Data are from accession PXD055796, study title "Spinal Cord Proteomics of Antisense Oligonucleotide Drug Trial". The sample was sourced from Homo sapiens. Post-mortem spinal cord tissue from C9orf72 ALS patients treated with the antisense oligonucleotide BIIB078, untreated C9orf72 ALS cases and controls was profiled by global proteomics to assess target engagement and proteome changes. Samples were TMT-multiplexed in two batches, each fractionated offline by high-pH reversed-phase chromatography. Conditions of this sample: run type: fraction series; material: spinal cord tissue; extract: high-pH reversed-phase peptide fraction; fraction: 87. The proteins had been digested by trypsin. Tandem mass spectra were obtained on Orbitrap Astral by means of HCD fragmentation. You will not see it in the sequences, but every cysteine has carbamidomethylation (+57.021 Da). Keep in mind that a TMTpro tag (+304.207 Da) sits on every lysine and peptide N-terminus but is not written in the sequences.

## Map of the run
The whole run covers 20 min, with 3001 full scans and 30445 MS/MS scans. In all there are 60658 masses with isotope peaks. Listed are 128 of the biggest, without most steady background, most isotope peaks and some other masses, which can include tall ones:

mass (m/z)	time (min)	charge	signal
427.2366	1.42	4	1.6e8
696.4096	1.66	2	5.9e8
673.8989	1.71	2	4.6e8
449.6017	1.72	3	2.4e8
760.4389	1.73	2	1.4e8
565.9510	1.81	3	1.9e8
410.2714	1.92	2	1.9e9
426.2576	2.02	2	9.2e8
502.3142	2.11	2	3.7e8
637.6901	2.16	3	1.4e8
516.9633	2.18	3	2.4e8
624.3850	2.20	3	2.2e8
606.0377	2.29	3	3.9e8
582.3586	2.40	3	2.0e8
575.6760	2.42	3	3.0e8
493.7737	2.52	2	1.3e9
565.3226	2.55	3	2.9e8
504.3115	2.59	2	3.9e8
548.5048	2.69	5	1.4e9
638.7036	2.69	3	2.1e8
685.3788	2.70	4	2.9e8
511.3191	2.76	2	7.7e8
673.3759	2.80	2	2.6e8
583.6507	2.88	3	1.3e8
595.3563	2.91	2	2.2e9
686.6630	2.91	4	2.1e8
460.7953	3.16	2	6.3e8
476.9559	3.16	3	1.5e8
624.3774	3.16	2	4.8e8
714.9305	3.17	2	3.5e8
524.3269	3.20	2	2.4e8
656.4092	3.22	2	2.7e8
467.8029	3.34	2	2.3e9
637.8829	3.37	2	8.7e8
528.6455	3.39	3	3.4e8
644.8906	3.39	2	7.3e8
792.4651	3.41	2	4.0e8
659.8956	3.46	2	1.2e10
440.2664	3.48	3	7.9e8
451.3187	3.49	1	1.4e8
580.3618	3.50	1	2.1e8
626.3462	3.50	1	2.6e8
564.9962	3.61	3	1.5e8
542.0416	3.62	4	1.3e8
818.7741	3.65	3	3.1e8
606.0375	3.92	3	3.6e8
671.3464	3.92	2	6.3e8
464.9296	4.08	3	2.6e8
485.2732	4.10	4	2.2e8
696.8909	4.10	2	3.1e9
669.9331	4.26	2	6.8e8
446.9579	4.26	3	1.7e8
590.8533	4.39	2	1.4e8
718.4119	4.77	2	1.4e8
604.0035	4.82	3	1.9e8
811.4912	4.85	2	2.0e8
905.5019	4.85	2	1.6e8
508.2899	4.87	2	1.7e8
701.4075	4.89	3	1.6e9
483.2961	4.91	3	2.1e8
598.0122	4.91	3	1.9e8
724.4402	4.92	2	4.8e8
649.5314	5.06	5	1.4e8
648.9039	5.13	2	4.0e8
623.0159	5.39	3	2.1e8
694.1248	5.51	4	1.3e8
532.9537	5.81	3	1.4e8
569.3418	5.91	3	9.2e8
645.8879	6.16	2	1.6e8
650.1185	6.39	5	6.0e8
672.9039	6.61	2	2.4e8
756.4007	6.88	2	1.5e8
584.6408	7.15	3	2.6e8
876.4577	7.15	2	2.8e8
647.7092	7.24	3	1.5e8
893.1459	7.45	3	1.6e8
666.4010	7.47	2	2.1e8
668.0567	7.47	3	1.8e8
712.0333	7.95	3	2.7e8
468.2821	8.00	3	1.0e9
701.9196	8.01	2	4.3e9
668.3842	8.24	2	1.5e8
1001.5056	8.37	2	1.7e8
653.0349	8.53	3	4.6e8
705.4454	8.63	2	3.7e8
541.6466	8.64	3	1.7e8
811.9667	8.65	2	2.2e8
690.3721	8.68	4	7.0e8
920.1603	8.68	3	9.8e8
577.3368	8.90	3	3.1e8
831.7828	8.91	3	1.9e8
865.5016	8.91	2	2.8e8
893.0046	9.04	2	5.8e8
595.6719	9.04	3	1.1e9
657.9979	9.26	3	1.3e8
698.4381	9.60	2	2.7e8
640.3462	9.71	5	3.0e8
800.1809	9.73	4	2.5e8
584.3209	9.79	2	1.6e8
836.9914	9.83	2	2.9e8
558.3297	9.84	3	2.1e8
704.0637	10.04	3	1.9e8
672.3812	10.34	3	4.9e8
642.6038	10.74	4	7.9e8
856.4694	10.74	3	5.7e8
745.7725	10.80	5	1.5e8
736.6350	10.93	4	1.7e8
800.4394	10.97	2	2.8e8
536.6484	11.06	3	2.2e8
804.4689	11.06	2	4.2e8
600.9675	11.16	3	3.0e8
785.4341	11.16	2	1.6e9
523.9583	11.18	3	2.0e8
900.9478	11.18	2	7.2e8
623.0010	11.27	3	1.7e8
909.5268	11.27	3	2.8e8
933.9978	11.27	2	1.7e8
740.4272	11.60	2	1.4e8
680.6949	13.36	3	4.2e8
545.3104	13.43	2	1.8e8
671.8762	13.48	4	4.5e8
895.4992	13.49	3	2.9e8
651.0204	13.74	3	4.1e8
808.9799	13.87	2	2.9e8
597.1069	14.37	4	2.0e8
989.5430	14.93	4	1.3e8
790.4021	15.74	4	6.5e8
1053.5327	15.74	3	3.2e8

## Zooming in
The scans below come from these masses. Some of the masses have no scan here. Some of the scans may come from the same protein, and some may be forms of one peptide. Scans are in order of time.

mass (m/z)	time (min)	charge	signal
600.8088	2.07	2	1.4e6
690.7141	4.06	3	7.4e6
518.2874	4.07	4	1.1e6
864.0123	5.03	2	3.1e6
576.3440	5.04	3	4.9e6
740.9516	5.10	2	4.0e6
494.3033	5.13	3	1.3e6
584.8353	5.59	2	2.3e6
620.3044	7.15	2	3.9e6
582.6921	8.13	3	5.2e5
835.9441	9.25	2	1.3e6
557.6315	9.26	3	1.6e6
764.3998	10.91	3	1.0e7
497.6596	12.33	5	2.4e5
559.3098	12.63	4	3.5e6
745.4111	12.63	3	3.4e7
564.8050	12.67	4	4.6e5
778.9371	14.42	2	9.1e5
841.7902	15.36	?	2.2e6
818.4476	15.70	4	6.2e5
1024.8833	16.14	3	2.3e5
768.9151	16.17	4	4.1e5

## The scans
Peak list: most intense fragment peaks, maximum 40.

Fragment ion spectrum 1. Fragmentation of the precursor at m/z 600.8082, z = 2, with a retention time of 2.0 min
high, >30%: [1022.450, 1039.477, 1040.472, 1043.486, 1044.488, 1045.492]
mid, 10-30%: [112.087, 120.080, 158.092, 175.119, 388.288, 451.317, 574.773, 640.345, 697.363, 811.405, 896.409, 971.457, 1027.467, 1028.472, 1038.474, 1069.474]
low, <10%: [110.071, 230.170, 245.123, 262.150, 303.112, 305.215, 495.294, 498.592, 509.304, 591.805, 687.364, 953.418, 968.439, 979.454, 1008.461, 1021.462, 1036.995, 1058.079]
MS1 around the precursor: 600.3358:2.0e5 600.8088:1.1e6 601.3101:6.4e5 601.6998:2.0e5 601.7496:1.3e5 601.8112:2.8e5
Assigned peaks: 175.119 y(1), 262.150 y(2), 509.304 b(2), 640.345 b(3), 697.363 b(4), 811.405 b(5), 158.092 y(1)-NH3, 245.123 y(2)-NH3, 591.805 precursor-H2O^2+, 112.087 Imm-R-NH3, 120.080 Imm-F, 305.215 cleaved tag
Matches:
#1 GFMGNQSR [secure]
Protein: DnaJ homolog subfamily A member 2 (DNAJA2, O60884)

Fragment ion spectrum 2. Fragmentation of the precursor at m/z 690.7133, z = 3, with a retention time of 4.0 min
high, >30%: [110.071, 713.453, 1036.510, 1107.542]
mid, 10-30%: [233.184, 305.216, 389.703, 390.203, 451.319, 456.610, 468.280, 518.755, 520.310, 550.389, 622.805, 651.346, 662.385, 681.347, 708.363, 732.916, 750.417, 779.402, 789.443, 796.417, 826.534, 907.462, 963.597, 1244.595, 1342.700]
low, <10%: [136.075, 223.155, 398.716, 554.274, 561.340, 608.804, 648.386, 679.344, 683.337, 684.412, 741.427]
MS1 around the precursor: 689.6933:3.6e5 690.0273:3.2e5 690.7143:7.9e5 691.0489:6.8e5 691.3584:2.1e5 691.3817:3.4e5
Assigned peaks: 451.319 y(1), 550.389 y(2), 713.453 y(3), 826.534 y(4), 963.597 y(5), 520.310 b(2), 651.346 b(3), 708.363 b(4), 779.402 b(5), 907.462 b(6), 1036.510 b(7), 1107.542 b(8), 1244.595 b(9), 622.805 b(9)^2+, 679.344 b(10)^2+, 110.071 Imm-H, 136.075 Imm-Y, 305.216 cleaved tag
Matches:
#1 NTMGAQEAHIYVK [secure]
Protein: Opalin (OPALIN, Q96PE5)

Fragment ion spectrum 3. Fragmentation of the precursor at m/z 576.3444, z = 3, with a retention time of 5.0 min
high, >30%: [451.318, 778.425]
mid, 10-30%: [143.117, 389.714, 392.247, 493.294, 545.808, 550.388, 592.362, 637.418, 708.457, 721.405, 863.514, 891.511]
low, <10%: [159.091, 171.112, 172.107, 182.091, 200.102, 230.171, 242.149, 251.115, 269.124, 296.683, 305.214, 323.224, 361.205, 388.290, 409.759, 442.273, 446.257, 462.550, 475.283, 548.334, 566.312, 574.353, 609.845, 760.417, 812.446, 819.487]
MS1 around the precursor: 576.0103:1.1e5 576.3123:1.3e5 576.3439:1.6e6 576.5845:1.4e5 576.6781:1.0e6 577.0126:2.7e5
Assigned peaks: 451.318 y(1), 550.388 y(2), 637.418 y(3), 708.457 y(4), 392.247 b(1), 493.294 b(2), 592.362 b(3), 721.405 b(4), 778.425 b(5), 891.511 b(6), 819.487 y(5)-NH3, 409.759 y(5)-H2O^2+, 475.283 b(2)-H2O, 574.353 b(3)-H2O, 760.417 b(5)-H2O, 863.514 a(6), 143.117 internal GI-CO, 171.112 internal GI, 172.107 internal QA-CO, 200.102 internal QA, 242.149 internal IQ, 305.214 cleaved tag
Matches:
#1 STVEGIQASVK [secure]
Protein: Vinculin (VCL, P18206)

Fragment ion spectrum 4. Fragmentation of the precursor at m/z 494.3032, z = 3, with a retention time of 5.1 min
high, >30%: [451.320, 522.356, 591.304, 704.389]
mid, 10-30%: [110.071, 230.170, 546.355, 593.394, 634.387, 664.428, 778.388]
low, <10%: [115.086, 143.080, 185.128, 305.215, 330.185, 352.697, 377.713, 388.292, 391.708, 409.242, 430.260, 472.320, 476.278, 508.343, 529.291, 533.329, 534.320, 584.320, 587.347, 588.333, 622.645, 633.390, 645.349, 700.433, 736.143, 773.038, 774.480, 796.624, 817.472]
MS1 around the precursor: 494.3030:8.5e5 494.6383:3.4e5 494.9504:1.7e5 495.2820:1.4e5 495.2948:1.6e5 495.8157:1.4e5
Assigned peaks: 451.320 y(1), 522.356 y(2), 593.394 y(3), 664.428 y(4), 476.278 b(2), 591.304 b(3), 704.389 b(4), 817.472 b(5), 115.086 internal AA-CO, 143.080 internal AA, 185.128 internal IA, 305.215 cleaved tag
Matches:
#1 GNDIIAAAK [secure]
Protein: Vinculin (VCL, P18206)

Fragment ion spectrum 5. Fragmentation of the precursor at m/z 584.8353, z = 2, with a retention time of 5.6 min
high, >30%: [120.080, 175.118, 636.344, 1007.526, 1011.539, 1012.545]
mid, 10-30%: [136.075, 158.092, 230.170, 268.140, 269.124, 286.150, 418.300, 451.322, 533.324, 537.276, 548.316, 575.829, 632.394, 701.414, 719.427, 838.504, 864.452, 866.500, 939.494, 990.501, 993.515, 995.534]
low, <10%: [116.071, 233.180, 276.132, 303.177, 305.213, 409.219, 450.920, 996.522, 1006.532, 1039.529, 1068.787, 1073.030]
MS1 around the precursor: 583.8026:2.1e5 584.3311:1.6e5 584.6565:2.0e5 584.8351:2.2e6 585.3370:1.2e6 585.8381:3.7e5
Assigned peaks: 175.118 y(1), 303.177 y(2), 537.276 y(4), 636.344 y(5), 418.300 b(1), 533.324 b(2), 632.394 b(3), 719.427 b(4), 866.500 b(5), 158.092 y(1)-NH3, 286.150 y(2)-NH3, 701.414 b(4)-H2O, 838.504 a(5), 575.829 precursor-H2O^2+, 276.132 internal FQ, 120.080 Imm-F, 305.213 cleaved tag
Matches:
#1 LDVSFQR [secure]
Protein: Lysophospholipase D GDPD1 (GDPD1, Q8N9F7)

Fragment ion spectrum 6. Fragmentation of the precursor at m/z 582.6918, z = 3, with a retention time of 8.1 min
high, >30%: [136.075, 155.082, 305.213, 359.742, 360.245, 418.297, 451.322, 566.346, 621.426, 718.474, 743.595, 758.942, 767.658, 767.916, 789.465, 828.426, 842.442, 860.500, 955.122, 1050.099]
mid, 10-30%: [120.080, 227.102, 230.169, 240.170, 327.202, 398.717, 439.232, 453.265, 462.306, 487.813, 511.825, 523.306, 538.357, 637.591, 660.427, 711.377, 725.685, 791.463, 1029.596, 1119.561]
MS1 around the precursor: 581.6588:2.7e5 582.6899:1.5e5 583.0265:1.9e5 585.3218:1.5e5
Assigned peaks: 451.322 y(1), 621.426 y(3), 718.474 y(4), 359.742 y(4)^2+, 418.297 b(1), 660.427 b(3), 789.465 b(4), 860.500 b(5), 305.213 cleaved tag
Matches:
#1 IIEEAPAPGIK [secure]
Protein: Methylcrotonoyl-CoA carboxylase subunit alpha, mitochondrial (MCCC1, Q96RQ3)

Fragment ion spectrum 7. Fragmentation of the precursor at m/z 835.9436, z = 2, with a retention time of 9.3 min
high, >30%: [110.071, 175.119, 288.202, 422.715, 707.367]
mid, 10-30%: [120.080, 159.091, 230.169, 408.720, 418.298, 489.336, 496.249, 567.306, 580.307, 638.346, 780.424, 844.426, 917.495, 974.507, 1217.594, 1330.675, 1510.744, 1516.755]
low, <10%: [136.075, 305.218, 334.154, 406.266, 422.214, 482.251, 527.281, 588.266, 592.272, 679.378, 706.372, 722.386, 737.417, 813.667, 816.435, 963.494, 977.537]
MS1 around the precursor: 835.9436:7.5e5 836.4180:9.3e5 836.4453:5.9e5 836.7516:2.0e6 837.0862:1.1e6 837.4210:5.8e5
Assigned peaks: 175.119 y(1), 288.202 y(2), 722.386 b(4), 977.537 b(7), 136.075 Imm-Y, 159.091 Imm-W
Matches:
#1 SGSWAAIYQDIR [probable]
Protein: Tyrosine-protein phosphatase non-receptor type 1 (PTPN1, P18031)
Looks chimeric with: TWDHFWLNEGHTVYLER (3+, m/z 836.42): 580.307 y(4), 679.378 y(5), 707.367 b(3), 780.424 y(6), 844.426 b(4), 974.507 y(8), 1217.594 y(10), 1330.675 y(11), 1516.755 y(12)

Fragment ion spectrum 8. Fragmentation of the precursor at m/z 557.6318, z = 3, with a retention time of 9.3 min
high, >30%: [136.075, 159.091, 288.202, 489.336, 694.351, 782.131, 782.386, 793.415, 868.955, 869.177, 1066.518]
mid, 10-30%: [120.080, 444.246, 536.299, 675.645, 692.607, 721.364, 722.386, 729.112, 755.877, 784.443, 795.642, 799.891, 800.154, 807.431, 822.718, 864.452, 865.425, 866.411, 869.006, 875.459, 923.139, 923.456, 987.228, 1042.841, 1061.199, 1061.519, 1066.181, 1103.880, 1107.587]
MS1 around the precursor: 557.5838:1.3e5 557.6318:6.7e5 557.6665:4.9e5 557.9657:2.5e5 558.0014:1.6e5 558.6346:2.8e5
Assigned peaks: 288.202 y(2), 694.351 y(5), 807.431 y(6), 536.299 b(3), 793.415 b(5), 864.452 b(6), 136.075 Imm-Y, 159.091 Imm-W
Matches:
#1 SGSWAAIYQDIR [secure]
Protein: Tyrosine-protein phosphatase non-receptor type 1 (PTPN1, P18031)

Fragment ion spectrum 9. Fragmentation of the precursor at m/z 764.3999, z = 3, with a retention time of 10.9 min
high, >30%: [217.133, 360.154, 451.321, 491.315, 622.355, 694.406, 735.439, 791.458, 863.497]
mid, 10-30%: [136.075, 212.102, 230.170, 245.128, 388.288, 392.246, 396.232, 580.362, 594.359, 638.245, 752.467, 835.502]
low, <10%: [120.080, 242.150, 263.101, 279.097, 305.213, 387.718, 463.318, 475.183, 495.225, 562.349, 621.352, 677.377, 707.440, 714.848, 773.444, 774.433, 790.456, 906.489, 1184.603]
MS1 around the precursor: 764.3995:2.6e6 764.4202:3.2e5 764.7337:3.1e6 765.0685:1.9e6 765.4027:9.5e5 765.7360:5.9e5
Assigned peaks: 451.321 y(1), 580.362 y(2), 694.406 y(3), 791.458 y(4), 396.232 y(4)^2+, 906.489 y(5), 714.848 y(9)^2+, 392.246 b(1), 491.315 b(2), 622.355 b(3), 735.439 b(4), 863.497 b(5), 562.349 y(2)-H2O, 677.377 y(3)-NH3, 773.444 y(4)-H2O, 774.433 y(4)-NH3, 387.718 y(4)-NH3^2+, 463.318 a(2), 594.359 a(3), 707.440 a(4), 835.502 a(5), 212.102 internal PN, 217.133 internal PF-CO, 242.150 internal LQ, 245.128 internal PF, 263.101 internal FD, 279.097 internal DY, 360.154 internal PFD, 638.245 internal PFDYD, 120.080 Imm-F, 136.075 Imm-Y, 305.213 cleaved tag
Matches:
#1 SVMLQPFDYDPNEK [secure]
Protein: Vesicle-associated membrane protein-associated protein A (VAPA, Q9P0L0) (or a close relative)

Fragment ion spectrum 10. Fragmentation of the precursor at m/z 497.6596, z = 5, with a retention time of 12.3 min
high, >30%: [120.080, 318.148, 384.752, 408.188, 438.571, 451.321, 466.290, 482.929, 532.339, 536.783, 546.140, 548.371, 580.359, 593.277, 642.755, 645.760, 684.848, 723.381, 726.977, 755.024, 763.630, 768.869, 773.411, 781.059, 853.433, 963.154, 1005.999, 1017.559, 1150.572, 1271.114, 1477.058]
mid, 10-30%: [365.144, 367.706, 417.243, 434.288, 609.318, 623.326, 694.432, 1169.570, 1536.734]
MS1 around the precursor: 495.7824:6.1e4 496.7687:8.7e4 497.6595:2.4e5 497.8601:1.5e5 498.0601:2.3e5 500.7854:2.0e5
Assigned peaks: nothing assigned
Matches: no confident match

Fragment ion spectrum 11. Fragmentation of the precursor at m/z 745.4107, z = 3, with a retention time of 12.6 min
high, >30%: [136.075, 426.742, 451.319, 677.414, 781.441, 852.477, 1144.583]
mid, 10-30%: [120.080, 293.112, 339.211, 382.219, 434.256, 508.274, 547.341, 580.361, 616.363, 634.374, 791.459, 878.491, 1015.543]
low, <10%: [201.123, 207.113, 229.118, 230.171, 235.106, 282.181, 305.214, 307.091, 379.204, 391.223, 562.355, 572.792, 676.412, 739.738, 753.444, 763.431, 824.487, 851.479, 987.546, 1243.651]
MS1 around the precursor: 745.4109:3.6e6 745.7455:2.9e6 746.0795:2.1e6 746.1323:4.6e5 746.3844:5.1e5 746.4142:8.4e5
Assigned peaks: 451.319 y(1), 580.361 y(2), 677.414 y(3), 339.211 y(3)^2+, 791.459 y(4), 878.491 y(5), 434.256 b(1), 547.341 b(2), 634.374 b(3), 781.441 b(4), 852.477 b(5), 1015.543 b(6), 1144.583 b(7), 1243.651 b(8), 562.355 y(2)-H2O, 616.363 b(3)-H2O, 763.431 b(4)-H2O, 753.444 a(4), 824.487 a(5), 987.546 a(6), 739.738 precursor-NH3^3+, 201.123 internal IS, 207.113 internal SF-CO, 229.118 internal EV, 235.106 internal SF, 293.112 internal YE, 120.080 Imm-F, 136.075 Imm-Y, 305.214 cleaved tag
Matches:
#1 EISFAYEVLSNPEK [secure]
Protein: DnaJ homolog subfamily A member 2 (DNAJA2, O60884)

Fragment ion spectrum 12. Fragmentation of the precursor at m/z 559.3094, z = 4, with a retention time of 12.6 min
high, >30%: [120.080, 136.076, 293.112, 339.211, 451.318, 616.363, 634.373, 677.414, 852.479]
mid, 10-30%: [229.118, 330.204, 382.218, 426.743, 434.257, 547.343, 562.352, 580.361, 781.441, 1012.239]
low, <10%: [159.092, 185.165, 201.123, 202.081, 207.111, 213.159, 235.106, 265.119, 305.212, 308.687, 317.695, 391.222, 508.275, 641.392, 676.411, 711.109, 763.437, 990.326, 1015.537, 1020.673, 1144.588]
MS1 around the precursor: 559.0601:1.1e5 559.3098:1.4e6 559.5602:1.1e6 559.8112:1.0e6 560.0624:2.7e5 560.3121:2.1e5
The same neutral mass as scan 11, at another charge and at about the same time. The peaks in common include scan 11's b(4), b(5), b(6), b(7), y(1), y(2), y(3) and y(3)^2+.
Assigned peaks: 451.318 y(1), 580.361 y(2), 677.414 y(3), 339.211 y(3)^2+, 434.257 b(1), 547.343 b(2), 634.373 b(3), 781.441 b(4), 852.479 b(5), 1015.537 b(6), 1144.588 b(7), 562.352 y(2)-H2O, 330.204 y(3)-H2O^2+, 616.363 b(3)-H2O, 763.437 b(4)-H2O, 185.165 internal VL-CO, 201.123 internal IS, 202.081 internal SN, 207.111 internal SF-CO, 213.159 internal VL, 229.118 internal EV, 235.106 internal SF, 265.119 internal YE-CO, 293.112 internal YE, 120.080 Imm-F, 136.076 Imm-Y, 305.212 cleaved tag
Matches:
#1 EISFAYEVLSNPEK [secure]
Protein: DnaJ homolog subfamily A member 2 (DNAJA2, O60884)

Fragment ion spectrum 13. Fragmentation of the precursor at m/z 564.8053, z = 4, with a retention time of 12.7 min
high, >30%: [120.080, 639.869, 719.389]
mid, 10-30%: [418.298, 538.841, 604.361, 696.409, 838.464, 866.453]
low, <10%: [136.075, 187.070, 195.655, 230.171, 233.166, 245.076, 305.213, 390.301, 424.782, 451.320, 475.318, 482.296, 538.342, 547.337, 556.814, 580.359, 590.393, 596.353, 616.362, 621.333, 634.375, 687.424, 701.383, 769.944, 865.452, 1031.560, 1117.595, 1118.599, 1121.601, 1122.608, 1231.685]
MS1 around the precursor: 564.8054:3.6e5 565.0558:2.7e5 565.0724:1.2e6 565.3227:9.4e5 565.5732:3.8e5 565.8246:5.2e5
Assigned peaks: 451.320 y(1), 580.359 y(2), 621.333 y(8)^2+, 547.337 b(2), 634.375 b(3), 616.362 b(3)-H2O, 120.080 Imm-F, 136.075 Imm-Y, 305.213 cleaved tag
Matches:
#1 EISFAYEVLSNPEK + a sodium ion in place of a proton (+21.982 Da) (site open) [uncertain]
Protein: DnaJ homolog subfamily A member 2 (DNAJA2, O60884), if the peptide is right

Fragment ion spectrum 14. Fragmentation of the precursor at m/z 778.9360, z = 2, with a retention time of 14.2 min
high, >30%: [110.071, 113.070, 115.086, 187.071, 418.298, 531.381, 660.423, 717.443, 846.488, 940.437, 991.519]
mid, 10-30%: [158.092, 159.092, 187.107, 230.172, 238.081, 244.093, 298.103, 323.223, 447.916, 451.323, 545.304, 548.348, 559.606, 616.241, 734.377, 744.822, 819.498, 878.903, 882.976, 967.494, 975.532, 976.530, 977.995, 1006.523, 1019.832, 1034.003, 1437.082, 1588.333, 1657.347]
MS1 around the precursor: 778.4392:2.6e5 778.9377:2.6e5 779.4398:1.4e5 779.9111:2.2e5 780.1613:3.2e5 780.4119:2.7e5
Assigned peaks: nothing assigned
Matches: no confident match

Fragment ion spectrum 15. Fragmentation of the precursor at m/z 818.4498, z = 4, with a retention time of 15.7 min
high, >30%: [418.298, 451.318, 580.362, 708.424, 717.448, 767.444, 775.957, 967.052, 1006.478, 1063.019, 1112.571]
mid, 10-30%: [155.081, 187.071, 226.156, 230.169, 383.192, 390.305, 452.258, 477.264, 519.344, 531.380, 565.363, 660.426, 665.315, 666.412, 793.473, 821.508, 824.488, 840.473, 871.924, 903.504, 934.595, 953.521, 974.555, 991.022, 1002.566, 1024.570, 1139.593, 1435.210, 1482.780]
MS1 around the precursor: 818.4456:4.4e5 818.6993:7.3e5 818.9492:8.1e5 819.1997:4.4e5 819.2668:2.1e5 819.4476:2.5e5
Assigned peaks: 451.318 y(1), 580.362 y(2), 708.424 y(3), 821.508 y(4), 934.595 y(5), 775.957 y(11)^2+, 840.473 y(12)^2+, 967.052 y(15)^2+, 1002.566 y(16)^2+, 418.298 b(1), 519.344 b(2), 666.412 b(3), 824.488 b(5), 953.521 b(6), 1024.570 b(7), 1139.593 b(8), 565.363 y(7)-NH3^2+, 767.444 y(11)-NH3^2+, 390.305 a(1), 155.081 internal PG, 187.071 internal GE, 383.192 internal PGVE
Matches:
#1 ITFTGEADQAPGVEPGDIVLLLQEK, carrying a sodium ion in place of a proton (+21.982 Da) at an undetermined site [probable]
Protein: DnaJ homolog subfamily A member 2 (DNAJA2, O60884)

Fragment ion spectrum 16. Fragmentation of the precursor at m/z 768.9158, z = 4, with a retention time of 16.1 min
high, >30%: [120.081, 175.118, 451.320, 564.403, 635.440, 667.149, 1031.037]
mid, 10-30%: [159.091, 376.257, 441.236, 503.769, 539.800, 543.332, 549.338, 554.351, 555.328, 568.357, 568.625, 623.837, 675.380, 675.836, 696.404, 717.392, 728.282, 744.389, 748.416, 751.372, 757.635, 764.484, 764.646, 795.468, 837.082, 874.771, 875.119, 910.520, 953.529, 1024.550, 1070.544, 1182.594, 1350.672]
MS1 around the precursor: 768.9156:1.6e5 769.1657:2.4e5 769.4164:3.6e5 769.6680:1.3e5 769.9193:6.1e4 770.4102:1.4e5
Assigned peaks: 451.320 y(1), 564.403 y(2), 635.440 y(3), 764.484 y(4), 549.338 b(2), 696.404 b(3), 795.468 b(4), 1024.550 b(6), 764.646 precursor-NH3^4+, 120.081 Imm-F
Matches:
#1 LMFVNDVNLENSSLEEAVEALK [probable]
Protein: Multiple PDZ domain protein (MPDZ, O75970)

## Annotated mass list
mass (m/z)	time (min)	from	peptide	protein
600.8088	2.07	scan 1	GFMGNQSR	DNAJA2
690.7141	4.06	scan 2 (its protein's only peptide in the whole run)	NTMGAQEAHIYVK	OPALIN (rests on one peptide)
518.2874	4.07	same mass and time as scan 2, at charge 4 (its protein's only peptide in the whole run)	NTMGAQEAHIYVK	OPALIN (rests on one peptide)
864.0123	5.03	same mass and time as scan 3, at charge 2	STVEGIQASVK	VCL
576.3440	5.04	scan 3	STVEGIQASVK	VCL
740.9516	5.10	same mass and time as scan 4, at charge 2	GNDIIAAAK	VCL
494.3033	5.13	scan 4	GNDIIAAAK	VCL
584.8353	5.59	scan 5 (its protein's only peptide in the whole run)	LDVSFQR	GDPD1 (rests on one peptide)
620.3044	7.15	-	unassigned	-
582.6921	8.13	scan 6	IIEEAPAPGIK	MCCC1
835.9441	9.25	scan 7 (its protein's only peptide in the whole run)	SGSWAAIYQDIR	PTPN1 (rests on one peptide)
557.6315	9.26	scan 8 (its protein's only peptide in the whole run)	SGSWAAIYQDIR	PTPN1 (rests on one peptide)
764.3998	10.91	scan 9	SVMLQPFDYDPNEK	VAPA (or a close relative)
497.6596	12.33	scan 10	unassigned	-
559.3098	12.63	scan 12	EISFAYEVLSNPEK	DNAJA2
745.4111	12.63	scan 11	EISFAYEVLSNPEK	DNAJA2
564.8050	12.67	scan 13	EISFAYEVLSNPEK plus a sodium ion in place of a proton (+21.982 Da), site not determined (only a guess)	DNAJA2, if the peptide is right
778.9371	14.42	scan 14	unassigned	-
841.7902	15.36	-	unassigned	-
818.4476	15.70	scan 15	ITFTGEADQAPGVEPGDIVLLLQEK with a sodium ion in place of a proton (+21.982 Da) (unlocalised)	DNAJA2
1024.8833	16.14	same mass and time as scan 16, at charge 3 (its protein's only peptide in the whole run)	LMFVNDVNLENSSLEEAVEALK	MPDZ (rests on one peptide)
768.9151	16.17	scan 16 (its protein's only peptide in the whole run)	LMFVNDVNLENSSLEEAVEALK	MPDZ (rests on one peptide)

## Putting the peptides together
- Scans 1, 11, 12 and 15: 3 peptides of DnaJ homolog subfamily A member 2 (DNAJA2, O60884). These scans cover residues 49-62, 98-105 and 231-255 of its 412 residues. Scan 13 may belong here too.
- Scans 3 and 4: 2 peptides of Vinculin (VCL, P18206). These scans cover residues 656-666 and 984-992 of its 1134 residues.